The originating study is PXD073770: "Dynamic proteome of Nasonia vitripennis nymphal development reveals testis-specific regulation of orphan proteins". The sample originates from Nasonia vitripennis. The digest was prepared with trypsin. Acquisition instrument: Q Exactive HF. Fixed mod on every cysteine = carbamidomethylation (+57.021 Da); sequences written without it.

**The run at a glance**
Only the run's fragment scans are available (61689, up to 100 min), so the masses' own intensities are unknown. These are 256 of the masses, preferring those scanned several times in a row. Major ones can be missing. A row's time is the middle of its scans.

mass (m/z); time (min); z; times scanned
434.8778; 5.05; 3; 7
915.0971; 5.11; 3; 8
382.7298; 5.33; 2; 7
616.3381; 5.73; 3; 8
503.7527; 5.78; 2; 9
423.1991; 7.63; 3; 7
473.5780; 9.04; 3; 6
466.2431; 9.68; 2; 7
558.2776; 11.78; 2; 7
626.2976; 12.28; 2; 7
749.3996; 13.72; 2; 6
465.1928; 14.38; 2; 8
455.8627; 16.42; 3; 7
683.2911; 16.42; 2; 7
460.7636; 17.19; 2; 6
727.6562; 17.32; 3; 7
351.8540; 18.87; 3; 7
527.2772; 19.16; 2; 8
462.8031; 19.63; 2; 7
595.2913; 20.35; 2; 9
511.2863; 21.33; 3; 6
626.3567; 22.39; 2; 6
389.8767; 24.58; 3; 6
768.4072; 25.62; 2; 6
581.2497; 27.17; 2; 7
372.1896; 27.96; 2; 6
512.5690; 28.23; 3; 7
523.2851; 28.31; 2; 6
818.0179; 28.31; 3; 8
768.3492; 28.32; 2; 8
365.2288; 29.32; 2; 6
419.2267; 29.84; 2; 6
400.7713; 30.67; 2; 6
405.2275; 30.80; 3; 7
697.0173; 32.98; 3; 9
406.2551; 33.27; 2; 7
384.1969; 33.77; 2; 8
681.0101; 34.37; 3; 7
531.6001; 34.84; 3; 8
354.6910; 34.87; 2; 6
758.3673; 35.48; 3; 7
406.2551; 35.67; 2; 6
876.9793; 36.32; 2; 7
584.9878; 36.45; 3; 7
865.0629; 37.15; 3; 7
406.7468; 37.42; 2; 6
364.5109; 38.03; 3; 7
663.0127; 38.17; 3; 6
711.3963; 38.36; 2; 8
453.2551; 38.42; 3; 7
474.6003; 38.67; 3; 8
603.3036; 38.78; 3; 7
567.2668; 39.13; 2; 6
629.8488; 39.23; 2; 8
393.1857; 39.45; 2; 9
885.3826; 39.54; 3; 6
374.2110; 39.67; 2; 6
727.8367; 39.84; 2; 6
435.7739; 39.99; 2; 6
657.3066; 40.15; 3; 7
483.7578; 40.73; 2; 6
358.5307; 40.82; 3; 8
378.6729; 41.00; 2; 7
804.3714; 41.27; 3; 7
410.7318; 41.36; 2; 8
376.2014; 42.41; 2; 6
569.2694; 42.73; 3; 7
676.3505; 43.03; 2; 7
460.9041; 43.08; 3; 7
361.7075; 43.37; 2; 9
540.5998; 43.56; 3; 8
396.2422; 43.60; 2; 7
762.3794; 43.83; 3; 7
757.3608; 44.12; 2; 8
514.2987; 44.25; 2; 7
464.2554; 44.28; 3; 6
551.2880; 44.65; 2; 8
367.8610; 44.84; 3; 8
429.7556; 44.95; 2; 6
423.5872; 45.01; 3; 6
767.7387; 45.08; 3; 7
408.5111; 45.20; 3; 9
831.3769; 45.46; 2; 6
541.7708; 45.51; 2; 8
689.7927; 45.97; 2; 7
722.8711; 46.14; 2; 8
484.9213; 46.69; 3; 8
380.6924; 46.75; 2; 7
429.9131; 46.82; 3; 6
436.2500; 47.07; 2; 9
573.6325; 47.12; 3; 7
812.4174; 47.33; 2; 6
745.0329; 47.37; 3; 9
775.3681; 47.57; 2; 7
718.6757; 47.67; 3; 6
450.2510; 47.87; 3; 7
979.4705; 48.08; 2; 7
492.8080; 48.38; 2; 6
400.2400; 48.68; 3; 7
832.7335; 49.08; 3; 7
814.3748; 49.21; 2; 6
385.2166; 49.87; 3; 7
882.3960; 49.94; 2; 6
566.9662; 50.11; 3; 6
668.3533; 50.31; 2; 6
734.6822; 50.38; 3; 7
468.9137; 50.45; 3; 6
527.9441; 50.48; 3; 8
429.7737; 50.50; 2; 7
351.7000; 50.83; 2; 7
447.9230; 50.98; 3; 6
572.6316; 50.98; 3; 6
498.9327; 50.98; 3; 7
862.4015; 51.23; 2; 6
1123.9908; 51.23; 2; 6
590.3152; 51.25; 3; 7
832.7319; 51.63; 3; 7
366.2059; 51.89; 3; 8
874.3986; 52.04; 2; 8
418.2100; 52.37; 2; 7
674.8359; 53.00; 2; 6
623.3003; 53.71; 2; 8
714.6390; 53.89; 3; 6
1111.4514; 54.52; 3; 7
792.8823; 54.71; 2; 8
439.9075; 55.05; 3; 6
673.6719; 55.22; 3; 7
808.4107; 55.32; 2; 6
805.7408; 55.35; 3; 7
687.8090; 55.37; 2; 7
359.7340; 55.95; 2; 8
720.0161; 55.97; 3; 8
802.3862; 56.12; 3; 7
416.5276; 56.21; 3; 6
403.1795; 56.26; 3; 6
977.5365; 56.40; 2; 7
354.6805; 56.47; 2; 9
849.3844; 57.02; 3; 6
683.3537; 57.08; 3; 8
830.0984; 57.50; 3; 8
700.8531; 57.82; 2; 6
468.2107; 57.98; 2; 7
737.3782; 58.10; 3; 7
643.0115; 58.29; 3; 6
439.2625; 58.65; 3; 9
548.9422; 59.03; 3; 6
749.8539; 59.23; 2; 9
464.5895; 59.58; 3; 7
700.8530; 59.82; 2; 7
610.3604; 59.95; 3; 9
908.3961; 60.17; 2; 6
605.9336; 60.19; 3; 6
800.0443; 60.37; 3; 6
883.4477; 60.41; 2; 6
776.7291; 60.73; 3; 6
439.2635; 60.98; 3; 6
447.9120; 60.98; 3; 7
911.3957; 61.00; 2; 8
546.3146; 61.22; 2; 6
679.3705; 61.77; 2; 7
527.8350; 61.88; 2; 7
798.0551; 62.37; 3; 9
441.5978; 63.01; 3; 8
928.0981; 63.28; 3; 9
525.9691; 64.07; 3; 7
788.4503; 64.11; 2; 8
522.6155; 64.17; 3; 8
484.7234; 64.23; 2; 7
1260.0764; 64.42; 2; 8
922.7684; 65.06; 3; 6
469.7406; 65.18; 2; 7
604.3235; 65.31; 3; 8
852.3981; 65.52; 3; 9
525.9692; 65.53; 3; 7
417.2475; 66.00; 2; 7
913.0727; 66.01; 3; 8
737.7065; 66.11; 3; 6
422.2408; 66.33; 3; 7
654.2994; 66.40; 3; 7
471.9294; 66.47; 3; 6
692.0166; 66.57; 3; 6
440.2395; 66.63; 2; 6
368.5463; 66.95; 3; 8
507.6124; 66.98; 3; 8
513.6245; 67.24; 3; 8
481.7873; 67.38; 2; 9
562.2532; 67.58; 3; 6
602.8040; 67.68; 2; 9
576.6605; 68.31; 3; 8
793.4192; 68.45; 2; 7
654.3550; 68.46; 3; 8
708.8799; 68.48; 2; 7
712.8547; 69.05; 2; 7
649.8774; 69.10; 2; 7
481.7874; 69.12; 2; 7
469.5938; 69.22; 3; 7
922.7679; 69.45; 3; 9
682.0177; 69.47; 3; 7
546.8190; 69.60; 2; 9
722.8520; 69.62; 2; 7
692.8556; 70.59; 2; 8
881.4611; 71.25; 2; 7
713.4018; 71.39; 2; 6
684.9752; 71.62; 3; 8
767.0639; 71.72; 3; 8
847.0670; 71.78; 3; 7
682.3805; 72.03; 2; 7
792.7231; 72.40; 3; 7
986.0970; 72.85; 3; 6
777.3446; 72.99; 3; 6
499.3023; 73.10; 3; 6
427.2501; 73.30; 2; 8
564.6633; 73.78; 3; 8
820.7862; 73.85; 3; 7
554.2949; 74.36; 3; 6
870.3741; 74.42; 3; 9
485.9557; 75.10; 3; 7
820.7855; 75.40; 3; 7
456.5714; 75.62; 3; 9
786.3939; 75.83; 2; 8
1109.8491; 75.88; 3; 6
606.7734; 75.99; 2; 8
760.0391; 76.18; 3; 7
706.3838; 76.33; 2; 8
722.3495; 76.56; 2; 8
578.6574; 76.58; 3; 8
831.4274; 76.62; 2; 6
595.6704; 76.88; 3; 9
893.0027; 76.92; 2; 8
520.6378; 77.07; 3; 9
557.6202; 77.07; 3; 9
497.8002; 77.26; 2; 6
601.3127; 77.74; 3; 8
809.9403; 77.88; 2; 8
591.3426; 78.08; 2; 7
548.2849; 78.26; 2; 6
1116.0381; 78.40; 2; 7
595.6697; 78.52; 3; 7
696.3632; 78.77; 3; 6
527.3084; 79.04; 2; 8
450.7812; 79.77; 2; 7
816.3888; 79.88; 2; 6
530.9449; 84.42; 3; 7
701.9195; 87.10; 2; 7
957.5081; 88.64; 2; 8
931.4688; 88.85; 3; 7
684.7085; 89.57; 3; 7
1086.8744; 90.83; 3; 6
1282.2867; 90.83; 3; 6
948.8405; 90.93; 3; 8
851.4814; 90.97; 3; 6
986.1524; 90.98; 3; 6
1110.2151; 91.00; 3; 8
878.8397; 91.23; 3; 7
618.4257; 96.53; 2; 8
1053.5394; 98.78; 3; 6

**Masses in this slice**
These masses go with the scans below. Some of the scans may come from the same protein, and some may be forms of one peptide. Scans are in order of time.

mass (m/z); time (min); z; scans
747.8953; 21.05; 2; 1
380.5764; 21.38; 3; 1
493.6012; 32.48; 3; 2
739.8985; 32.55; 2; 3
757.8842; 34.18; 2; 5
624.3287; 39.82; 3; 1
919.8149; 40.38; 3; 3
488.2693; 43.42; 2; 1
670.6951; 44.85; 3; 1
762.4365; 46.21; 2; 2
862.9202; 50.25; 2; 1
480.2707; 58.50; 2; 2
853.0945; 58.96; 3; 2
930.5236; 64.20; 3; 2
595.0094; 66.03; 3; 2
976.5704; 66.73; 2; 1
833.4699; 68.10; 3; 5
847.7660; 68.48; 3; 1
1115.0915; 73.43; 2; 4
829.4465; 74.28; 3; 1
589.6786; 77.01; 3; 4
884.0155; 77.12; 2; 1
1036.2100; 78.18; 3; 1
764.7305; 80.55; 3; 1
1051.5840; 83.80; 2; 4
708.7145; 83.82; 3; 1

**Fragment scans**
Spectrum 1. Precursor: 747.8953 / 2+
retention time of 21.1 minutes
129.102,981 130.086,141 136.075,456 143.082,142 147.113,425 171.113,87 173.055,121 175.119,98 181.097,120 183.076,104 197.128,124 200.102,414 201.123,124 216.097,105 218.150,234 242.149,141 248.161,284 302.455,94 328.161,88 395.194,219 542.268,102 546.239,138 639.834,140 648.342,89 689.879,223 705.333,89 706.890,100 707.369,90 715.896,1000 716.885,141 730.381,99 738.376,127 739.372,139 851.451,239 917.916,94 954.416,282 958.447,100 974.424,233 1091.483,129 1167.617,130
Assigned peaks: precursor-CH4SO^2 (715.90) | y1-H2O (129.10) | y1 (147.11) | b2 (200.10) | y2 (248.16) | y7 (851.45) | y3 (395.19) | y1-NH3 (130.09) | y11-NH3^2 (639.83) | precursor-NH3^2 (739.37) | y10 (1167.62) | y6 (738.38) | b2-NH3 (183.08) | y11^2 (648.34) | b3 (328.16)
Suggested sequence: AQQSTKLETIM[+15.9949]TK (almost certain, 99%)
Likely also present: LGAYHYENQSDAK [z=2] - b2 (171.11) | y2 (218.15) | b3 (242.15) | b5 (542.27) | b6 (705.33) | y8 (954.42)

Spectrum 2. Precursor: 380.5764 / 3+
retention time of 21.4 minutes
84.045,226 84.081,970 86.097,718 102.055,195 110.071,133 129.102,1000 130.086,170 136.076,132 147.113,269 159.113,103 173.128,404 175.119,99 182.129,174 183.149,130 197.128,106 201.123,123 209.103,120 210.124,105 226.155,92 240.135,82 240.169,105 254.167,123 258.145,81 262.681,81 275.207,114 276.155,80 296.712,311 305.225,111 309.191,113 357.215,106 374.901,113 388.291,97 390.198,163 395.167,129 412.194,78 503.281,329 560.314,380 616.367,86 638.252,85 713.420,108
Assigned peaks: y1-H2O (129.10) | imm. K-NH3 (84.08) | imm. L/I (86.10) | y4 (503.28) | y1 (147.11) | imm. E-H2O (84.05) | imm. E (102.06) | y1-NH3 (130.09) | y3 (390.20) | b5-NH3^2 (254.17) | precursor-NH3^3 (374.90) | y6 (713.42) | y6^2 (357.22) | y5 (616.37) | y2-H2O (258.15) | b5^2 (262.68) | y2 (276.16)
Suggested sequence: KGKLPIINEK (almost certain, 99%)

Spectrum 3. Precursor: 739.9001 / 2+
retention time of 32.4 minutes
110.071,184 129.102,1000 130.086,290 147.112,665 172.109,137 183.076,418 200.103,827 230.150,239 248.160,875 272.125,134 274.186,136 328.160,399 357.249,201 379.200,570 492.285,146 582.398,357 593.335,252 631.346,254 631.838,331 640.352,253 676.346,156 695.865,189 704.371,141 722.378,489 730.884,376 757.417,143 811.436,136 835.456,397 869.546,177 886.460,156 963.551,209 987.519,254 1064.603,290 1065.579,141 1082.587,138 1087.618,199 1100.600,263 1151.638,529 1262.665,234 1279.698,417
Relative to scan 1, the neutral mass is about 15.99 Da lighter. Shared peaks include that scan's b2, b3, y1 and y2. Moved by the same mass, divided by the ion's charge: scan 1's y3 to 379.20, y6 to 722.38, y7 to 835.46, y10 to 1151.64, y11^2 to 640.35.
Assigned peaks: y1-H2O (129.10) | y2 (248.16) | b2 (200.10) | y1 (147.11) | y3 (379.20) | y10 (1151.64) | y6 (722.38) | b2-NH3 (183.08) | y11 (1279.70) | b3 (328.16) | y7 (835.46) | precursor-H2O^2 (730.88) | y11-NH3^2 (631.84) | y1-NH3 (130.09) | y9 (1064.60) | b10 (1100.60) | y11-H2O^2 (631.35) | b9 (987.52) | y11^2 (640.35) | y5 (593.34) | y2-H2O (230.15) | y11-NH3 (1262.67) | y8 (963.55) | y12-NH3^2 (695.87) | b8 (886.46) | y4 (492.29) | b7 (757.42) | y12^2 (704.37) | b10-H2O (1082.59) | a2 (172.11)
Suggested sequence: AQQSTKLETIMTK (almost certain, 99%)
Likely also present: TSTTSMTSVPKPLK [z=2] - y3 (357.25) | y5 (582.40) | y8 (869.55) | y10 (1087.62)

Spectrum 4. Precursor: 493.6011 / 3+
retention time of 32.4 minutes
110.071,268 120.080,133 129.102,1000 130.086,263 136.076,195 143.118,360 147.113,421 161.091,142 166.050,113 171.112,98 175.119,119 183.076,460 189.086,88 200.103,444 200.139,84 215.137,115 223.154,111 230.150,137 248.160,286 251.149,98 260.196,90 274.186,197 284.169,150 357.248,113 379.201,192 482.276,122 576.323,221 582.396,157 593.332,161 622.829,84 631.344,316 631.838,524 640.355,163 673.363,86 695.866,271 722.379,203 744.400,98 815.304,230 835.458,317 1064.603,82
Same neutral mass as scan 3, at another charge and at about the same time. Recurring here: scan 3's y1, y2, y3, y5, y6, y7, y9 and y11^2.
Assigned peaks: y1-H2O (129.10) | y11-NH3^2 (631.84) | b2-NH3 (183.08) | b2 (200.10) | y1 (147.11) | y7 (835.46) | y11-H2O^2 (631.34) | y2 (248.16) | y12-NH3^2 (695.87) | y1-NH3 (130.09) | y10^2 (576.32) | y6 (722.38) | y3 (379.20) | y11^2 (640.36) | y5 (593.33) | ST-CO internal (161.09) | y2-H2O (230.15) | y8^2 (482.28) | TI internal (215.14) | ST internal (189.09) | y9 (1064.60)
Suggested sequence: AQQSTKLETIMTK (almost certain, 99%)

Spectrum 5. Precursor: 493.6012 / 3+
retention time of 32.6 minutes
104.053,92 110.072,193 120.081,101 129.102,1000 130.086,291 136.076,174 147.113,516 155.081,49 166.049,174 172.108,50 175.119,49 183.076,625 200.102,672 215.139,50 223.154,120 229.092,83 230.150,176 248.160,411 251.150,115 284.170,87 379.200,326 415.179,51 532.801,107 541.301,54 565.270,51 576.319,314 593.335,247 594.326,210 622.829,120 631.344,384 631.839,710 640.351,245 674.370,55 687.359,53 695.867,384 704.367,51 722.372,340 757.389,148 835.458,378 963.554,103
Same precursor as scan 4 and at about the same time. The peaks in common include scan 4's y1, y2, y3, y5, y6, y7, y10^2 and y11^2.
Assigned peaks: y1-H2O (129.10) | y11-NH3^2 (631.84) | b2 (200.10) | b2-NH3 (183.08) | y1 (147.11) | y2 (248.16) | y12-NH3^2 (695.87) | y11-H2O^2 (631.34) | y7 (835.46) | y6 (722.37) | y3 (379.20) | y10^2 (576.32) | y1-NH3 (130.09) | y5 (593.34) | y11^2 (640.35) | y2-H2O (230.15) | y9^2 (532.80) | y8 (963.55) | imm. M (104.05) | a2 (172.11) | TI internal (215.14)
Suggested sequence: AQQSTKLETIMTK (almost certain, 99%)

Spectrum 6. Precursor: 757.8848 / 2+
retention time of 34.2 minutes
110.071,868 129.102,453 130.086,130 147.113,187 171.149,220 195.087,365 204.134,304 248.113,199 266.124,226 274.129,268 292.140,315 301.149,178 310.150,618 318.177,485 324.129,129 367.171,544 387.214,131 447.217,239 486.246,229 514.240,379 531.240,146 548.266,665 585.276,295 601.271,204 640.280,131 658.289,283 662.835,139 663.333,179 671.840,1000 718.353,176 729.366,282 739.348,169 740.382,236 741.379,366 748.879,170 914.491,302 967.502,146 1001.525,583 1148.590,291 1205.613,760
Assigned peaks: y13^2 (671.84) | imm. H (110.07) | y12 (1205.61) | y5 (548.27) | b3 (310.15) | y10 (1001.53) | b4 (367.17) | y3 (318.18) | y1-H2O (129.10) | b5 (514.24) | y7-NH3 (741.38) | HG internal (195.09) | b3-H2O (292.14) | y2 (204.13) | y9 (914.49) | y11 (1148.59) | b7 (658.29) | y4 (447.22) | a5 (486.25) | b6 (601.27) | y1 (147.11) | y13-H2O^2 13C (663.33) | y3-NH3 (301.15) | precursor-H2O^2 (748.88) | b8-H2O (739.35) | y5-NH3 (531.24) | b10 (967.50) | y13-H2O^2 (662.84) | b7-H2O (640.28) | y1-NH3 (130.09)
Suggested sequence: ATHGFSGVPITENGK (almost certain, 99%)

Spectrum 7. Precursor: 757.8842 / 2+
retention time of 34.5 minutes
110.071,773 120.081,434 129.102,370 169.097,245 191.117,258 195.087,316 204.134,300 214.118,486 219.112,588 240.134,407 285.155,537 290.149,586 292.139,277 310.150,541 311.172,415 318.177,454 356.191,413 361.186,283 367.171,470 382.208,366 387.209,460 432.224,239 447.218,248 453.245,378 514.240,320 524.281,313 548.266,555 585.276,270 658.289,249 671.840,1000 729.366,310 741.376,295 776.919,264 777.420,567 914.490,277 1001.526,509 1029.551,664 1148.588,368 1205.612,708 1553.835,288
The same precursor as scan 6 and at about the same time. The peaks in common include scan 6's y3, y4, y5, y9, y10, y11, y12 and y13^2.
Assigned peaks: y13^2 (671.84) | imm. H (110.07) | y12 (1205.61) | y5 (548.27) | b3 (310.15) | y10 (1001.53) | b4 (367.17) | y3 (318.18) | imm. F (120.08) | y1-H2O (129.10) | y11 (1148.59) | b5 (514.24) | HG internal (195.09) | y2 (204.13) | y7-NH3 (741.38) | y9 (914.49) | b3-H2O (292.14) | b7 (658.29) | y4 (447.22)
Suggested sequence: ATHGFSGVPITENGK (almost certain, 99%)
Likely also present: FAAAAAAAAPAAAAAAPAAEKKEEK [z=3] - b2 (219.11) | b3 (290.15) | b4 (361.19) | b5 (432.22) | y9 (1029.55)

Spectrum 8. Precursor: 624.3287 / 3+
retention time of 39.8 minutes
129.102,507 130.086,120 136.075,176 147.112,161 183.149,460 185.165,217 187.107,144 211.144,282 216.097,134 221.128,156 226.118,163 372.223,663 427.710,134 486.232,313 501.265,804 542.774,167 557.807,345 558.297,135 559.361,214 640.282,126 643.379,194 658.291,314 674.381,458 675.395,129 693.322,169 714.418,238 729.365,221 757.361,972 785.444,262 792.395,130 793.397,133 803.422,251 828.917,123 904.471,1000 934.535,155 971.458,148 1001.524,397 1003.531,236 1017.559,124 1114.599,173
Compared with scan 6, the neutral mass is about 356.21 Da heavier. The peaks in common include scan 6's b7 and y1. Moved by the same mass: scan 6's y3 to 674.38 (y7 here), y4 to 803.42 (y8 here), y5 to 904.47 (y9 here).
Assigned peaks: y9 (904.47) | b8 (757.36) | y1-H2O (129.10) | PI-CO internal (183.15) | y7 (674.38) | y11^2 (557.81) | b7 (658.29) | PI internal (211.14) | y8 (803.42) | a8 (729.37) | y11 (1114.60) | y1 (147.11) | y2-NH3 (187.11) | b9^2 (427.71) | b7-H2O (640.28) | y10 (1017.56) | y1-NH3 (130.09)
Suggested sequence: ATHGFSGVPITEN[+0.9840]GKLGGK (highly likely, 85%); or something unlisted (less likely, 15%)

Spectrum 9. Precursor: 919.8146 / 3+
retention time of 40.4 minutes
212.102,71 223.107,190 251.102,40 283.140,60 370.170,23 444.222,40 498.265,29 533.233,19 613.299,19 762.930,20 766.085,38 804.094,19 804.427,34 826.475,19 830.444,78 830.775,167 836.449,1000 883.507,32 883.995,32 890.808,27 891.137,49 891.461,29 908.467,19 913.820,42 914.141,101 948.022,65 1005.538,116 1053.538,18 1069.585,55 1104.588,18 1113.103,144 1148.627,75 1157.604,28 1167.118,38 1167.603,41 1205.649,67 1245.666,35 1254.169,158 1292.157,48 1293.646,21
Assigned peaks: y24^3 (836.45) | a2 (223.11) | y24^2 (1254.17) | y21^2 (1113.10) | y19^2 (1005.54) | precursor-NH3^3 (914.14) | y22^2 (1148.63) | PN internal (212.10) | y23^2 (1205.65) | y18^2 (948.02) | PNA internal (283.14) | y20^2 (1069.59) | y25^3 13C (891.14) | b25^2 (1292.16) | precursor-H2O^3 (913.82) | y4 (444.22) | b2 (251.10) | y24-NH3^2 (1245.67) | y23^3 13C (804.43) | y17^2 (883.51) | y10-H2O^2 (498.27) | b22^2 (1157.60) | y25^3 (890.81) | PNAS internal (370.17) | b5 (533.23) | b17^2 (908.47) | y16^2 (826.48) | y23^3 (804.09) | y21-NH3^2 (1104.59) | y11-NH3 (1053.54)
Suggested sequence: SYPNASKDENKQLLVGAAIGTRPGDR (highly likely, 90%)

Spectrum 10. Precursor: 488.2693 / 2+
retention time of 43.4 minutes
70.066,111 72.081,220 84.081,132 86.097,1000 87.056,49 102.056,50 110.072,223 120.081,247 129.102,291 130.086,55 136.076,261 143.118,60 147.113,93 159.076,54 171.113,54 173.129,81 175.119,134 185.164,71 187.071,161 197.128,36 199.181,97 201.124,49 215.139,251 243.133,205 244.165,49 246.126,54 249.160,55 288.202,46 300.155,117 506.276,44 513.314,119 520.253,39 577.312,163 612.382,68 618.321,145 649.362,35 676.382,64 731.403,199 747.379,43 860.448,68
Assigned peaks: imm. L/I (86.10) | imm. V (72.08) | y5 (577.31) | b2 (187.07) | y1 (175.12) | y5-CH4SO (513.31) | b3 (300.16) | y6-CH4SO (612.38) | y6 (676.38) | a2 (159.08) | imm. E (102.06) | y4 (506.28)
Suggested sequence: GELVALM[+15.9949]AR (almost certain, 99%)

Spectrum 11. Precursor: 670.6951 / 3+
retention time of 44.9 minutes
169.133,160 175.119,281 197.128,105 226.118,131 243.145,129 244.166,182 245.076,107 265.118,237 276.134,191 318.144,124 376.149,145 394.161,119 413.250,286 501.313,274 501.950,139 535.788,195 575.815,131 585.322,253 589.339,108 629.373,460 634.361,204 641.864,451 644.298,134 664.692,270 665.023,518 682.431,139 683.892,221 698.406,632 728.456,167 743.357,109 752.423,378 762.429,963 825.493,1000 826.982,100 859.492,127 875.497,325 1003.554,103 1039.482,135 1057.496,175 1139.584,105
Assigned peaks: y15^2 (762.43) | y14^2 (698.41) | precursor-NH3^3 (665.02) | y13^2 (641.86) | y1 (175.12) | precursor-H2O^3 (664.69) | y12^2 (585.32) | y11^2 (535.79) | y17^3 (589.34) | b2 (245.08)
Suggested sequence: DENKQLLVGAAIGTRPGDR (highly likely, 90%)

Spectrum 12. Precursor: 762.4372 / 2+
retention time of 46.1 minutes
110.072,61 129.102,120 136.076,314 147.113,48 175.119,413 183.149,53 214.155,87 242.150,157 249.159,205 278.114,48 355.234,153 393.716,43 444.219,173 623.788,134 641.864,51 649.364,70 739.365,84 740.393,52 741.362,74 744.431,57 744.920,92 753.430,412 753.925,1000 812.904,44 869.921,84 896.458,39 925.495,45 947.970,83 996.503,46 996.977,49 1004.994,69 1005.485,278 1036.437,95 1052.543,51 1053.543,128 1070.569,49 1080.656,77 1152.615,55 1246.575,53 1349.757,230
Assigned peaks: precursor-NH3^2 (753.93) | y1 (175.12) | precursor-H2O^2 (753.43) | b14 (1349.76) | y4 (444.22) | b2 (242.15) | b3 (355.23) | y11-NH3 (1053.54) | a2 (214.16) | b11 (1080.66) | y7-NH3 (741.36) | y12-NH3 (1152.62) | y13^2 (641.86) | y11 (1070.57)
Suggested sequence: QLLVGAAIGTRPGDR (highly likely, 90%)

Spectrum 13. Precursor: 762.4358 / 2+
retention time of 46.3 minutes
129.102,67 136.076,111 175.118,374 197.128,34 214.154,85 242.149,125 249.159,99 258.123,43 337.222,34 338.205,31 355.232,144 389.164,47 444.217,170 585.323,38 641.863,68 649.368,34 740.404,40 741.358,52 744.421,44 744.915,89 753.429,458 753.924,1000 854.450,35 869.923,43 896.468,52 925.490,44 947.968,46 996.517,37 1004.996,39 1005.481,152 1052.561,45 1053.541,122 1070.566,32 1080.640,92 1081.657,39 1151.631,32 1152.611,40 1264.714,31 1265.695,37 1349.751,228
The same precursor as scan 12 and at about the same time. Shared peaks include scan 12's b2, b3, b11, b14, y1, y4, y11 and y13^2.
Assigned peaks: precursor-NH3^2 (753.92) | precursor-H2O^2 (753.43) | y1 (175.12) | b14 (1349.75) | y4 (444.22) | b3 (355.23) | b2 (242.15) | y11-NH3 (1053.54) | b11 (1080.64) | a2 (214.15) | y13^2 (641.86) | y7-NH3 (741.36) | y11-H2O (1052.56) | y9-NH3 (925.49) | y12-NH3 (1152.61) | y12^2 (585.32) | y10-NH3 (996.52) | y13-NH3 (1265.70) | y8-NH3 (854.45) | b3-H2O (337.22) | y12-H2O (1151.63) | y11 (1070.57) | y13-H2O (1264.71) | b3-NH3 (338.21)
Suggested sequence: QLLVGAAIGTRPGDR (highly likely, 90%)

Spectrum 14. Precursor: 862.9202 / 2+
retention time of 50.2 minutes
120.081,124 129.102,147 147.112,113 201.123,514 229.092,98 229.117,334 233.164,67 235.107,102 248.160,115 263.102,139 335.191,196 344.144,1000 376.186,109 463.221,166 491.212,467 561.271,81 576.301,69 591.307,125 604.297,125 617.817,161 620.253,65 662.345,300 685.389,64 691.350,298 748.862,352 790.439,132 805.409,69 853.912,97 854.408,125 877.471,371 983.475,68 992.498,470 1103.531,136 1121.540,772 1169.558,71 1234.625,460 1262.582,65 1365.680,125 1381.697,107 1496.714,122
Assigned peaks: b3 (344.14) | y10 (1121.54) | a2 (201.12) | y9 (992.50) | b4 (491.21) | y11 (1234.63) | y8 (877.47) | y13^2 (748.86) | b2 (229.12) | y6 (662.35) | y12^2 (691.35) | y3 (335.19) | a4 (463.22) | y11^2 (617.82) | y1-H2O (129.10) | DF internal (263.10) | y10-H2O (1103.53) | y7 (790.44) | y5 (591.31) | b5 (604.30) | precursor-NH3^2 (854.41) | imm. F (120.08) | y13 (1496.71) | y2 (248.16) | y1 (147.11) | IDF internal (376.19) | y12 (1381.70) | DF-CO internal (235.11) | precursor-H2O^2 (853.91) | y10^2 (561.27) | y14^2 (805.41) | a5 (576.30) | b11 (1262.58)
Suggested sequence: DIDFLEDSKAQQSTK (almost certain, 99%)

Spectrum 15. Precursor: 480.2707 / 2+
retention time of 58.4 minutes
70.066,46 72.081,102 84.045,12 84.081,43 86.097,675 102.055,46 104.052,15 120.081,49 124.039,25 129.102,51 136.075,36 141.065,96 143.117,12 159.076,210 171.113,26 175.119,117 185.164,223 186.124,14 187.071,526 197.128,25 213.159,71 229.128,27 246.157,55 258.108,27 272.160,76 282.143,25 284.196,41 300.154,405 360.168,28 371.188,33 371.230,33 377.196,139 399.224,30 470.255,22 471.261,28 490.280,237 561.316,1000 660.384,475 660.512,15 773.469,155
Against scan 10, this peptide measures about 16.00 Da lighter. The peaks in common include scan 10's b2, b3 and y1. Shifted by that mass: that scan's y4 to 490.28, y5 to 561.32, y6 to 660.38.
Assigned peaks: y5 (561.32) | imm. L/I (86.10) | b2 (187.07) | y6 (660.38) | b3 (300.15) | y4 (490.28) | LV-CO internal (185.16) | a2 (159.08) | y7 (773.47) | y3 (377.20) | y1 (175.12) | imm. V (72.08) | a3 (272.16) | LV internal (213.16) | y2 (246.16) | imm. E (102.06) | LVA internal (284.20) | a4 (371.23) | b4 (399.22) | y3-NH3 (360.17) | precursor-H2O^2 (471.26) | y2-NH3 (229.13) | VA internal (171.11) | b3-H2O (282.14) | b5 (470.26) | imm. M (104.05) | VA-CO internal (143.12) | imm. E-H2O (84.05)
Suggested sequence: GELVALMAR (almost certain, 99%)

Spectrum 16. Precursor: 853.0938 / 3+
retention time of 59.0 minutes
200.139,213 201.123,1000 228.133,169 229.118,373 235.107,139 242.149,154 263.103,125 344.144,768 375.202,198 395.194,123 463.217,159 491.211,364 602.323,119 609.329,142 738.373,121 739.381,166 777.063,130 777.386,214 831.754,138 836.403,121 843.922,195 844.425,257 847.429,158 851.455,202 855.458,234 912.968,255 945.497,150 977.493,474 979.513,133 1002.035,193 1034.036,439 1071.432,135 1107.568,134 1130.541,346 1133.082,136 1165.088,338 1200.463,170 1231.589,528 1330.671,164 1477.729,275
Compared with scan 1, the neutral mass is about 1062.48 Da heavier. Shared peaks include that scan's y3, y6 and y7.
Assigned peaks: a2 (201.12) | b3 (344.14) | y17^2 (977.49) | y18^2 (1034.04) | b2 (229.12) | b4 (491.21) | y20^2 (1165.09) | y16^2 (912.97) | y15^2 (855.46) | KA internal (200.14) | y7 (851.46) | y18-CH4SO^2 (1002.04) | y13-NH3^2 (739.38) | a4 (463.22) | precursor-NH3^3 (847.43) | y17-CH4SO^2 (945.50) | y5 (609.33) | DF-CO internal (235.11) | y20-CH4SO^2 (1133.08) | y19^2 (1107.57) | y20^3 (777.06) | DF internal (263.10) | y3 (395.19) | y6 (738.37)
Suggested sequence: DIDFLEDSKAQQSTKLETIM[+15.9949]TK (highly likely, 90%)
Likely also present: QVFVTGDQEVEALNR [z=2] - b2 (228.13) | b3 (375.20) | y5 (602.32) | y10 (1130.54) | y11 (1231.59) | y13 (1477.73)

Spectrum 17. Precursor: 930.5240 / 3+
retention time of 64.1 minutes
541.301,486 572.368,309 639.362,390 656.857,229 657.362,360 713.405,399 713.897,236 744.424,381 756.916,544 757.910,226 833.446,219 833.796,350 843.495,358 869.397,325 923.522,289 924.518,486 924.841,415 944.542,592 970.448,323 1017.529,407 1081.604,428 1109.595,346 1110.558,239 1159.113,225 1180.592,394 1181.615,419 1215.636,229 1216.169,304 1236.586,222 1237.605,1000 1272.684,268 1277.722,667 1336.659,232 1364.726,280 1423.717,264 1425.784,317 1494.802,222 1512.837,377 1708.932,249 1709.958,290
Assigned peaks: y12 (1277.72) | y9 (944.54) | b13^2 (756.92) | y10^2 (541.30) | precursor-H2O^3 (924.52) | y10 (1081.60) | precursor-NH3^3 (924.84) | b8 (1017.53) | b12^2 (713.41) | y12^2 (639.36) | y7 (744.42) | b13 (1512.84) | b11^2 13C (657.36) | y8 (843.50) | b20^2 (1109.60) | b12 (1425.78) | y5 (572.37) | b16^2 (923.52) | y13 (1364.73) | b23^2 (1272.68) | b15 (1708.93) | b11^2 (656.86) | b21^2 (1159.11) | b13-H2O (1494.80)
Suggested sequence: YKHGFIRDPVVLSPVHTVGDVLNVK (highly likely, 90%)

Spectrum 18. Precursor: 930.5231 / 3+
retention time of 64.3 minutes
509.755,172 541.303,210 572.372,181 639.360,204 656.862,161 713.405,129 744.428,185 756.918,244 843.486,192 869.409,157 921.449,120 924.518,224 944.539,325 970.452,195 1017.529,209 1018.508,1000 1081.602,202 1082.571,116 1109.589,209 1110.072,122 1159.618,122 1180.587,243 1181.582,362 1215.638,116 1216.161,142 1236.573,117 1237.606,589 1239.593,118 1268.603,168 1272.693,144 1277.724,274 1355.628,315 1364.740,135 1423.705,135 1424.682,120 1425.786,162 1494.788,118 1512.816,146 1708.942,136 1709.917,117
Same precursor as scan 17 and at about the same time. Recurring here: that scan's y7, y8, y9, y10, y10^2, y12, y12^2 and y13.
Assigned peaks: y9 (944.54) | y12 (1277.72) | b13^2 (756.92) | precursor-H2O^3 (924.52) | y10^2 (541.30) | b20^2 (1109.59) | b8 (1017.53) | y12^2 (639.36) | y10 (1081.60) | y8 (843.49) | y7 (744.43) | y5 (572.37) | b12 (1425.79) | b11^2 (656.86) | b13 (1512.82) | b23^2 (1272.69) | b15 (1708.94) | y13 (1364.74) | b12^2 (713.41)
Suggested sequence: YKHGFIRDPVVLSPVHTVGDVLNVK (highly likely, 90%)

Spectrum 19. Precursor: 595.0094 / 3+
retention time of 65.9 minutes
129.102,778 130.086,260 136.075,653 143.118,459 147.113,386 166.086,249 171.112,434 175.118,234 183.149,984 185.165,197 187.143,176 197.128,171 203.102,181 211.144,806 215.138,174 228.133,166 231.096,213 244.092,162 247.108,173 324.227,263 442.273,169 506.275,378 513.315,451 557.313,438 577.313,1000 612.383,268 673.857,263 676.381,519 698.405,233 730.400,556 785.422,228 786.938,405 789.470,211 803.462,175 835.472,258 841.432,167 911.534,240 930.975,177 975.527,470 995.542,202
Against scan 10, the neutral mass is about 807.48 Da heavier. Shared peaks include that scan's y1, y4, y5 and y6.
Assigned peaks: y5 (577.31) | a2 (183.15) | b2 (211.14) | y13^2 (730.40) | y6 (676.38) | y9 (975.53) | VA-CO internal (143.12) | y5-CH4SO (513.32) | y15^3 (557.31) | VA internal (171.11) | y14^2 (786.94) | y4 (506.28) | y6-CH4SO (612.38) | b3 (324.23) | y12^2 (673.86) | y15^2 (835.47) | y9-CH4SO (911.53) | y1 (175.12) | y13-CH4SO^2 (698.41) | y7 (789.47) | y4-CH4SO (442.27) | IN internal (228.13) | NE internal (244.09)
Suggested sequence: LPIINEKGELVALM[+15.9949]AR (almost certain, 99%)

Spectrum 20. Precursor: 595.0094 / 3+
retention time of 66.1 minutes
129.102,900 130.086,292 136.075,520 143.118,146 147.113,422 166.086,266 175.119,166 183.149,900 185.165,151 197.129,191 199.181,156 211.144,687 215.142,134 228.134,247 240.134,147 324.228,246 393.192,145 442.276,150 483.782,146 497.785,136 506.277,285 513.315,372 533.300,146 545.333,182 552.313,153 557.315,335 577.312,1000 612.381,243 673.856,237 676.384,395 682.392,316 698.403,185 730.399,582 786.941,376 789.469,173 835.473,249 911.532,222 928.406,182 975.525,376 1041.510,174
The same precursor as scan 19 and at about the same time. Shared peaks include scan 19's y6, y7, y9, y12^2, y13^2, y14^2, y15^2 and y15^3.
Assigned peaks: y5 (577.31) | a2 (183.15) | b2 (211.14) | y13^2 (730.40) | y6 (676.38) | y14^2 (786.94) | y9 (975.53) | y5-CH4SO (513.32) | y15^3 (557.32) | y4 (506.28) | y15^2 (835.47) | IN internal (228.13) | b3 (324.23) | y6-CH4SO (612.38) | y12^2 (673.86) | y9-CH4SO (911.53) | y13-CH4SO^2 (698.40) | y7 (789.47) | y1 (175.12) | y10^2 (552.31) | y4-CH4SO (442.28) | y3 (393.19) | b9^2 (497.79)
Suggested sequence: LPIINEKGELVALM[+15.9949]AR (almost certain, 99%)

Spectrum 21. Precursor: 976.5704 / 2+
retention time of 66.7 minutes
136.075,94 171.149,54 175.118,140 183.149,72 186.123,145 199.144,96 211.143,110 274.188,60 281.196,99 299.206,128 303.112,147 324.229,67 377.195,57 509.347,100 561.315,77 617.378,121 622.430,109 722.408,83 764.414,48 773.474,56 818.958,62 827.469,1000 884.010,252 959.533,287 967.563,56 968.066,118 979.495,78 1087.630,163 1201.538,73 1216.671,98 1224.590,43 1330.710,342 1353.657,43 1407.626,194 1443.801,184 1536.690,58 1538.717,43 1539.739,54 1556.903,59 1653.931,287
Compared with scan 15, the neutral mass is about 992.60 Da heavier. Shared peaks include scan 15's y1, y3, y5 and y7.
Assigned peaks: y15^2 (827.47) | y12 (1330.71) | y9 (959.53) | y15 (1653.93) | y16^2 (884.01) | y13 (1443.80) | y10 (1087.63) | b2 (186.12) | y1 (175.12) | b3 (299.21) | precursor-NH3^2 (968.07) | LP internal (211.14) | b6 (622.43) | b5 (509.35) | b3-H2O (281.20) | y11 (1216.67) | y13^2 (722.41) | y5 (561.32) | LP-CO internal (183.15) | LPI internal (324.23) | y15-NH3^2 (818.96) | y14 (1556.90) | y3 (377.20) | y7 (773.47) | precursor-H2O^2 (967.56)
Suggested sequence: GKLPIINEKGELVALMAR (almost certain, 99%)
Likely also present: VVLTGGAENMSQM[+15.9949]PFVVR [z=2] - b2 (199.14) | y2 (274.19) | y5 (617.38) | y6 (764.41) | y8 (979.50) | y10 (1224.59)

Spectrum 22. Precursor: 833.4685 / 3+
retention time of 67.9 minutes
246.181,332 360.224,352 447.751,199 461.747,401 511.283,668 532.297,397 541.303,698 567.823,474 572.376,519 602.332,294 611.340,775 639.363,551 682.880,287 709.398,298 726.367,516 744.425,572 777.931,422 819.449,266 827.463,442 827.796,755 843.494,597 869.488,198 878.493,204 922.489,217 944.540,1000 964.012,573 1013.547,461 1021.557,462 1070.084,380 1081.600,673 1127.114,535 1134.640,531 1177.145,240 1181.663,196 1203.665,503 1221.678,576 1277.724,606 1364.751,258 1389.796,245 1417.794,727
Compared with scan 18, the neutral mass is about 291.16 Da lighter. The peaks in common include that scan's y7, y8, y9, y10, y10^2, y12, y12^2 and y13. Shifted by that mass, divided by the ion's charge: that scan's b8 to 726.37 (b6 here), b11^2 to 511.28 (b9^2 here), b12 to 1134.64 (b10 here), b12^2 to 567.82 (b10^2 here), b13 to 1221.68 (b11 here).
Assigned peaks: y9 (944.54) | b5 (611.34) | precursor-NH3^3 (827.80) | b13 (1417.79) | y10^2 (541.30) | y10 (1081.60) | b9^2 (511.28) | y12 (1277.72) | y8 (843.49) | b11 (1221.68) | b18^2 (964.01) | y7 (744.43) | y12^2 (639.36) | b21^2 (1127.11) | b10 (1134.64) | y5 (572.38) | b6 (726.37) | b11-H2O (1203.67) | b10^2 (567.82) | b9 (1021.56) | b19^2 (1013.55) | precursor-H2O^3 (827.46) | b14^2 (777.93) | b8^2 (461.75) | y10-H2O^2 (532.30) | b20^2 (1070.08) | y3 (360.22) | y2 (246.18) | b13^2 (709.40) | b11-H2O^2 (602.33) | y13^2 (682.88) | b15-H2O^2 (819.45) | y13 (1364.75) | a13 (1389.80) | b8 (922.49)
Suggested sequence: HGFIRDPVVLSPVHTVGDVLNVK (almost certain, 99%)

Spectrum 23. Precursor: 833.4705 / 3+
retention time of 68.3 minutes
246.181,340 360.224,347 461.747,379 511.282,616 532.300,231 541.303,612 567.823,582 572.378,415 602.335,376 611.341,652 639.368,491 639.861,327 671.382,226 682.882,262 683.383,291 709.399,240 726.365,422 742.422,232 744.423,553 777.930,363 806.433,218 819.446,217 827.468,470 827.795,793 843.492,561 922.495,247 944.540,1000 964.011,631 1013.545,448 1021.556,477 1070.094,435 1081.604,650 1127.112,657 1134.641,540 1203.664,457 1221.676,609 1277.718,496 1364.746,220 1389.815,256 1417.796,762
The same precursor as scan 22 and at about the same time. Shared peaks include scan 22's y8, y9, y10, y10^2, y12, y12^2, y13 and y13^2.
Assigned peaks: y9 (944.54) | precursor-NH3^3 (827.80) | b13 (1417.80) | b21^2 (1127.11) | b5 (611.34) | y10 (1081.60) | b18^2 (964.01) | b9^2 (511.28) | y10^2 (541.30) | b11 (1221.68) | b10^2 (567.82) | y8 (843.49) | y7 (744.42) | b10 (1134.64) | y12 (1277.72) | y12^2 (639.37) | b9 (1021.56) | precursor-H2O^3 (827.47) | b11-H2O (1203.66) | b19^2 (1013.55) | b20^2 (1070.09) | b6 (726.37) | y5 (572.38) | b8^2 (461.75) | b11-H2O^2 (602.34) | b14^2 (777.93) | y3 (360.22) | y2 (246.18) | y13^2 13C (683.38) | y13^2 (682.88) | b8 (922.50) | b13^2 (709.40) | y10-H2O^2 (532.30) | y13 (1364.75) | b15-H2O^2 (819.45)
Suggested sequence: HGFIRDPVVLSPVHTVGDVLNVK (almost certain, 99%)

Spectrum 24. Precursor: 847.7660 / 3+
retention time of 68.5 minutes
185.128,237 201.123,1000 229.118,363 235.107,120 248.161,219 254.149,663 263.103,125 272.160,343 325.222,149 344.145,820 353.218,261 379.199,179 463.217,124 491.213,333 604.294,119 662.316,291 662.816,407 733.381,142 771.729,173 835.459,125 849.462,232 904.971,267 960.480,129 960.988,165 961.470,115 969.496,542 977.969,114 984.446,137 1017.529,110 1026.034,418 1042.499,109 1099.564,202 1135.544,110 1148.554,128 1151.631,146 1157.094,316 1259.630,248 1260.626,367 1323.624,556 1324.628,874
Compared with scan 16, the neutral mass is about 15.98 Da lighter. Recurring here: that scan's b2, b3 and b4. Shifted by that mass, divided by the ion's charge: that scan's y7 to 835.46, y16^2 to 904.97, y17^2 to 969.50, y18^2 to 1026.03, y19^2 to 1099.56.
Assigned peaks: a2 (201.12) | b3 (344.15) | y17^2 (969.50) | y18^2 (1026.03) | b2 (229.12) | b4 (491.21) | y20^2 (1157.09) | y16^2 (904.97) | y2 (248.16) | y19^2 (1099.56) | y3 (379.20) | y20^3 (771.73) | y17-NH3^2 (960.99) | y10 (1151.63) | y19^3 (733.38) | y17-H2O^2 (960.48) | y7 (835.46) | DF internal (263.10) | a4 (463.22) | DF-CO internal (235.11) | b5 (604.29) | y18-NH3^2 (1017.53)
Suggested sequence: DIDFLEDSKAQQSTKLETIMTK (highly likely, 90%)

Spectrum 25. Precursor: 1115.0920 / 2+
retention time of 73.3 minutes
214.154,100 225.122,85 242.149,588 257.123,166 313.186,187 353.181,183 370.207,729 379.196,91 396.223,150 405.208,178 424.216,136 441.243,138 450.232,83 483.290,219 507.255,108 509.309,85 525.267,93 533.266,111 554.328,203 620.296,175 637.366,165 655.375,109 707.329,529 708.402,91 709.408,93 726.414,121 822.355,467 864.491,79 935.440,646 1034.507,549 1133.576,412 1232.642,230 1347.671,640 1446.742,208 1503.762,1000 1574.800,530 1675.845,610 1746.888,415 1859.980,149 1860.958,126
Assigned peaks: y15 (1503.76) | b3 (370.21) | y9 (935.44) | y13 (1347.67) | y17 (1675.85) | b2 (242.15) | y10 (1034.51) | y16 (1574.80) | y7 (707.33) | y8 (822.36) | y18 (1746.89) | y11 (1133.58) | y12 (1232.64) | b4 (483.29) | y14 (1446.74) | b5 (554.33) | QLA internal (313.19) | b3-NH3 (353.18) | y4 (405.21) | y6 (620.30) | QQ internal (257.12) | b6-H2O (637.37) | y19 (1859.98) | QQLA internal (441.24) | b7 (726.41) | y5 (533.27) | b6 (655.38) | a2 (214.15) | b7-H2O (708.40) | b2-NH3 (225.12) | b9-H2O (864.49)
Suggested sequence: LQQLATAGVDVVVLDSSQGNSK (almost certain, 99%)

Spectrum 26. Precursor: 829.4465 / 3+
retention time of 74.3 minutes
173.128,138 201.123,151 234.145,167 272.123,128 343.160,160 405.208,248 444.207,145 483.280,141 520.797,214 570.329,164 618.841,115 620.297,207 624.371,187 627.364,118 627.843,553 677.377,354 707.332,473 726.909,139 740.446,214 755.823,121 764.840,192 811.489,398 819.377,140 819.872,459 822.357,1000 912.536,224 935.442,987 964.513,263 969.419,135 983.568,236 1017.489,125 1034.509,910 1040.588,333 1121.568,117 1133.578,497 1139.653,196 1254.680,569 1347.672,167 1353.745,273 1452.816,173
Relative to scan 25, the neutral mass is about 257.15 Da heavier. Recurring here: that scan's y4, y6, y7, y8, y9, y10, y11 and y13. Moved by the same mass: scan 25's b4 to 740.45 (b6 here), b7 to 983.57 (b9 here).
Assigned peaks: y8 (822.36) | y9 (935.44) | y10 (1034.51) | b12 (1254.68) | b12^2 (627.84) | y11 (1133.58) | y7 (707.33) | b13^2 (677.38) | b10 (1040.59) | b13 (1353.75) | y4 (405.21) | b9 (983.57) | b10^2 (520.80) | b6 (740.45) | y6 (620.30) | b11 (1139.65) | b14 (1452.82) | y13 (1347.67) | y2 (234.15) | b11^2 (570.33) | AGVD internal (343.16) | b9-H2O^2 (483.28) | b14^2 (726.91) | GVD internal (272.12) | y10-NH3 (1017.49) | b12-H2O^2 (618.84)
Suggested sequence: TRLQQLATAGVDVVVLDSSQGNSK (almost certain, 99%)

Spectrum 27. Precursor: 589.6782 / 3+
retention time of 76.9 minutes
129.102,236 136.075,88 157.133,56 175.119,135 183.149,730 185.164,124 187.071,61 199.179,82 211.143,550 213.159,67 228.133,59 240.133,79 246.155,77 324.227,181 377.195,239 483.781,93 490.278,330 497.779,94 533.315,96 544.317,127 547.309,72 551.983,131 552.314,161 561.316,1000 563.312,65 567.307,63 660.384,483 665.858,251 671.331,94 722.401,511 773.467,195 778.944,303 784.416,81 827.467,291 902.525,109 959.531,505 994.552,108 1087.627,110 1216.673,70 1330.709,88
Compared with scan 19, the neutral mass is about 15.99 Da lighter. Shared peaks include that scan's b2, b3 and y1. Moved by the same mass: that scan's y4 to 490.28, y5 to 561.32, y6 to 660.38, y7 to 773.47, y9 to 959.53.
Assigned peaks: y5 (561.32) | a2 (183.15) | b2 (211.14) | y13^2 (722.40) | y9 (959.53) | y6 (660.38) | y4 (490.28) | y14^2 (778.94) | y15^2 (827.47) | y12^2 (665.86) | y3 (377.20) | y7 (773.47) | b3 (324.23) | y15^3 13C (552.31) | y1 (175.12) | y15^3 (551.98) | y10^2 (544.32) | LV-CO internal (185.16) | y10 (1087.63) | b9 (994.55) | b9^2 (497.78) | y12 (1330.71) | y2 (246.16) | y11 (1216.67) | LV internal (213.16) | GE internal (187.07) | IN internal (228.13)
Suggested sequence: LPIINEKGELVALMAR (almost certain, 99%)

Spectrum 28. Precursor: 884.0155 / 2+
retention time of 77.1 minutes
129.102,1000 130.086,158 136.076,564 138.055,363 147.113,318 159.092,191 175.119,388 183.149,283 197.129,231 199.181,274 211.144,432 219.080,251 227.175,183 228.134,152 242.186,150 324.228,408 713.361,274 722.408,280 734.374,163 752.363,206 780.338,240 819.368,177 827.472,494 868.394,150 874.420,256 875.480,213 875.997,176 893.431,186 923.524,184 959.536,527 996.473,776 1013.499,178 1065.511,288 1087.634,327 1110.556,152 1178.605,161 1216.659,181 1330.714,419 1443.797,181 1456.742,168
Same neutral mass as scan 27, at another charge and at about the same time. Shared peaks include scan 27's b2, b3, y1, y9, y10, y12, y13^2 and y15^2.
Assigned peaks: y9 (959.54) | y15^2 (827.47) | b2 (211.14) | y12 (1330.71) | b3 (324.23) | y1 (175.12) | y10 (1087.63) | a2 (183.15) | y13^2 (722.41) | y13 (1443.80)
Suggested sequence: LPIINEKGELVALMAR (almost certain, 99%)

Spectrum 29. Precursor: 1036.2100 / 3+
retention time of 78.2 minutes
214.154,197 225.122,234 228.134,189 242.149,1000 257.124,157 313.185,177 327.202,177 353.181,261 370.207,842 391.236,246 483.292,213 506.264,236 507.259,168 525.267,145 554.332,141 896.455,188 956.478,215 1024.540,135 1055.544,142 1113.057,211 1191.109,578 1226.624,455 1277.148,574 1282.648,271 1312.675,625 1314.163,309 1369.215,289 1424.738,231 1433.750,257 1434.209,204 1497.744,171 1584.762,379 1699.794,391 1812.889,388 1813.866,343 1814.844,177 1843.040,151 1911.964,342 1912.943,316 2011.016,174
Relative to scan 25, the neutral mass is about 877.44 Da heavier. Shared peaks include that scan's b2, b3, b4 and b5. Shifted by that mass: that scan's y4 to 1282.65 (y11 here), y6 to 1497.74 (y13 here), y7 to 1584.76 (y14 here), y8 to 1699.79 (y15 here), y9 to 1812.89 (y16 here).
Assigned peaks: b2 (242.15) | b3 (370.21) | y25^2 (1312.68) | y22^2 (1191.11) | y24^2 (1277.15) | y23^2 (1226.62) | y15 (1699.79) | y16 (1812.89) | y14 (1584.76) | y17 (1911.96) | y26^2 (1369.22) | y11 (1282.65) | b3-NH3 (353.18) | y3 (391.24) | y4 (506.26) | b2-NH3 (225.12) | y27-NH3^2 (1424.74) | y17^2 (956.48) | b4 (483.29) | y20^2 (1113.06) | a2 (214.15) | QV internal (228.13) | y7 (896.46) | QLA internal (313.19) | y18 (2011.02) | y13 (1497.74) | SKYQ internal (507.26) | QQ internal (257.12) | y19^2 (1055.54) | b5 (554.33) | y8 (1024.54)
Suggested sequence: LQQLATAGVDVVVLDSSQGNSKYQVDMIK (almost certain, 99%)

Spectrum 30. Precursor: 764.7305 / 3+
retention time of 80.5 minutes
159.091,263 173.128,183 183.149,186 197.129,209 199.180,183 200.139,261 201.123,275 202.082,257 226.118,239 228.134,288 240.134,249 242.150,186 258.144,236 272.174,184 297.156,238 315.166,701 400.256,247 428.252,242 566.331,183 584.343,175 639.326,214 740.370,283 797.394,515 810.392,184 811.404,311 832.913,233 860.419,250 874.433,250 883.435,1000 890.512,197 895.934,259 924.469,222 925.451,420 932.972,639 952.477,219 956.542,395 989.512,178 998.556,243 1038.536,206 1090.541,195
Assigned peaks: y17^2 (883.44) | b3 (315.17) | y18^2 (932.97) | y15^2 (797.39) | NL internal (228.13) | b2 (201.12) | NL-CO internal (200.14) | SN internal (202.08) | y17-H2O^2 (874.43) | a4 (400.26) | b4 (428.25) | b3-H2O (297.16) | y2-H2O (258.14) | y16^2 (832.91) | LQ internal (242.15) | a2 (173.13) | y19^2 (989.51)
Suggested sequence: LSNLVTAPSGVTLQDANAILEK with a calcium ion in place of two protons (+37.947 Da); the site is not settled (about even, 40%); or something unlisted (about even, 60%)

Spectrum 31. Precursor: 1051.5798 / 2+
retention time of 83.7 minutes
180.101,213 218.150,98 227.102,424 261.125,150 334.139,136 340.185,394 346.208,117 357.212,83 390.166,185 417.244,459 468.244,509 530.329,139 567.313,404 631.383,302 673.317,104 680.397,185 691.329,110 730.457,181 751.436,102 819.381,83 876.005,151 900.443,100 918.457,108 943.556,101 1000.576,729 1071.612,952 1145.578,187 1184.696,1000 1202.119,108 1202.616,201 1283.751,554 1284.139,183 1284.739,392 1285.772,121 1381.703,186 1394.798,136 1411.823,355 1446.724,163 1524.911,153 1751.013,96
Assigned peaks: y12 (1184.70) | y11 (1071.61) | y10 (1000.58) | PELQ internal (468.24) | y4 (417.24) | PE internal (227.10) | PELQV internal (567.31) | PEL internal (340.19) | y14 (1411.82) | y6 (631.38) | PELQVI internal (680.40) | YPE internal (390.17) | y15 (1524.91) | y17^2 (876.01) | YP internal (261.13) | y5 (530.33) | y14-NH3 (1394.80) | b3-H2O (334.14) | y3 (346.21) | b6 (691.33) | b8 (918.46) | b6-H2O (673.32) | y9 (943.56) | b8-H2O (900.44) | y2 (218.15) | y17 (1751.01) | b7 (819.38)
Suggested sequence: STYPELQVIAGNVVTIAQAK (almost certain, 99%)

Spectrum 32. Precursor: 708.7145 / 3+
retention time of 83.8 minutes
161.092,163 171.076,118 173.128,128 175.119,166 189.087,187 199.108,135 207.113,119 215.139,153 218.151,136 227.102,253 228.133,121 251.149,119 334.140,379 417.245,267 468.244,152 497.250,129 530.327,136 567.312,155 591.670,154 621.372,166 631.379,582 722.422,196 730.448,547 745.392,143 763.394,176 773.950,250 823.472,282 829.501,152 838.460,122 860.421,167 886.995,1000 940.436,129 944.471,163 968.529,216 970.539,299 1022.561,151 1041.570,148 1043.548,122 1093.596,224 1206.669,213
Assigned peaks: nothing assigned
Suggested sequence: no reliable match

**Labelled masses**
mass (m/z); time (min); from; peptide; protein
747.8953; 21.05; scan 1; AQQSTKLETIM[+15.9949]TK; Inosine-5'-monophosphate dehydrogenase (A0A7M7T9R4)
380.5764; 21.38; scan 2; KGKLPIINEK; Inosine-5'-monophosphate dehydrogenase (A0A7M7T9R4)
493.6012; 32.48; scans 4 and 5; AQQSTKLETIMTK; Inosine-5'-monophosphate dehydrogenase (A0A7M7T9R4)
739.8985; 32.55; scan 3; AQQSTKLETIMTK; Inosine-5'-monophosphate dehydrogenase (A0A7M7T9R4)
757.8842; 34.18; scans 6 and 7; ATHGFSGVPITENGK; Inosine-5'-monophosphate dehydrogenase (A0A7M7T9R4)
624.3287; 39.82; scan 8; ATHGFSGVPITEN[+0.9840]GKLGGK; Inosine-5'-monophosphate dehydrogenase (A0A7M7T9R4)
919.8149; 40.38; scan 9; SYPNASKDENKQLLVGAAIGTRPGDR; Inosine-5'-monophosphate dehydrogenase (A0A7M7T9R4)
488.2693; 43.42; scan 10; GELVALM[+15.9949]AR; Inosine-5'-monophosphate dehydrogenase (A0A7M7T9R4)
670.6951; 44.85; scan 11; DENKQLLVGAAIGTRPGDR; Inosine-5'-monophosphate dehydrogenase (A0A7M7T9R4)
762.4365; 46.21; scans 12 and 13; QLLVGAAIGTRPGDR; Inosine-5'-monophosphate dehydrogenase (A0A7M7T9R4)
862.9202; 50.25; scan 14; DIDFLEDSKAQQSTK; Inosine-5'-monophosphate dehydrogenase (A0A7M7T9R4)
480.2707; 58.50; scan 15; GELVALMAR; Inosine-5'-monophosphate dehydrogenase (A0A7M7T9R4)
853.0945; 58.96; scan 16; DIDFLEDSKAQQSTKLETIM[+15.9949]TK; Inosine-5'-monophosphate dehydrogenase (A0A7M7T9R4)
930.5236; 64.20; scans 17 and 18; YKHGFIRDPVVLSPVHTVGDVLNVK; Inosine-5'-monophosphate dehydrogenase (A0A7M7T9R4)
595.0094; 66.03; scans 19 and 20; LPIINEKGELVALM[+15.9949]AR; Inosine-5'-monophosphate dehydrogenase (A0A7M7T9R4)
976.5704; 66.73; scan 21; GKLPIINEKGELVALMAR; Inosine-5'-monophosphate dehydrogenase (A0A7M7T9R4)
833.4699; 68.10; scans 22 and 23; HGFIRDPVVLSPVHTVGDVLNVK; Inosine-5'-monophosphate dehydrogenase (A0A7M7T9R4)
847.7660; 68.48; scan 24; DIDFLEDSKAQQSTKLETIMTK; Inosine-5'-monophosphate dehydrogenase (A0A7M7T9R4)
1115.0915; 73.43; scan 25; LQQLATAGVDVVVLDSSQGNSK; Inosine-5'-monophosphate dehydrogenase (A0A7M7T9R4)
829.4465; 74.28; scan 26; TRLQQLATAGVDVVVLDSSQGNSK; Inosine-5'-monophosphate dehydrogenase (A0A7M7T9R4)
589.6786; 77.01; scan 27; LPIINEKGELVALMAR; Inosine-5'-monophosphate dehydrogenase (A0A7M7T9R4)
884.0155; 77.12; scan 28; LPIINEKGELVALMAR; Inosine-5'-monophosphate dehydrogenase (A0A7M7T9R4)
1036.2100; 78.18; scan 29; LQQLATAGVDVVVLDSSQGNSKYQVDMIK; Inosine-5'-monophosphate dehydrogenase (A0A7M7T9R4)
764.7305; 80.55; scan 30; LSNLVTAPSGVTLQDANAILEK, carrying a calcium ion in place of two protons (+37.947 Da) at an undetermined site (only a guess); Inosine-5'-monophosphate dehydrogenase (A0A7M7T9R4), if the peptide is right
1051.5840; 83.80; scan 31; STYPELQVIAGNVVTIAQAK; Inosine-5'-monophosphate dehydrogenase (A0A7M7T9R4)
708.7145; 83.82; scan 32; not assigned; -

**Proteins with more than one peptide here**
- Scans 1, 2, 3, 4, 5, 6, 7, 8, 9, 10, 11, 12, 13, 14, 15, 16, 17, 18, 19, 20, 21, 22, 23, 24, 25, 26, 27, 28, 29 and 31: 18 peptides of Inosine-5'-monophosphate dehydrogenase (A0A7M7T9R4). These scans cover residues 114-157, 166-187, 212-230, 238-294 and 298-317 of its 524 residues. Scan 30 may belong here too.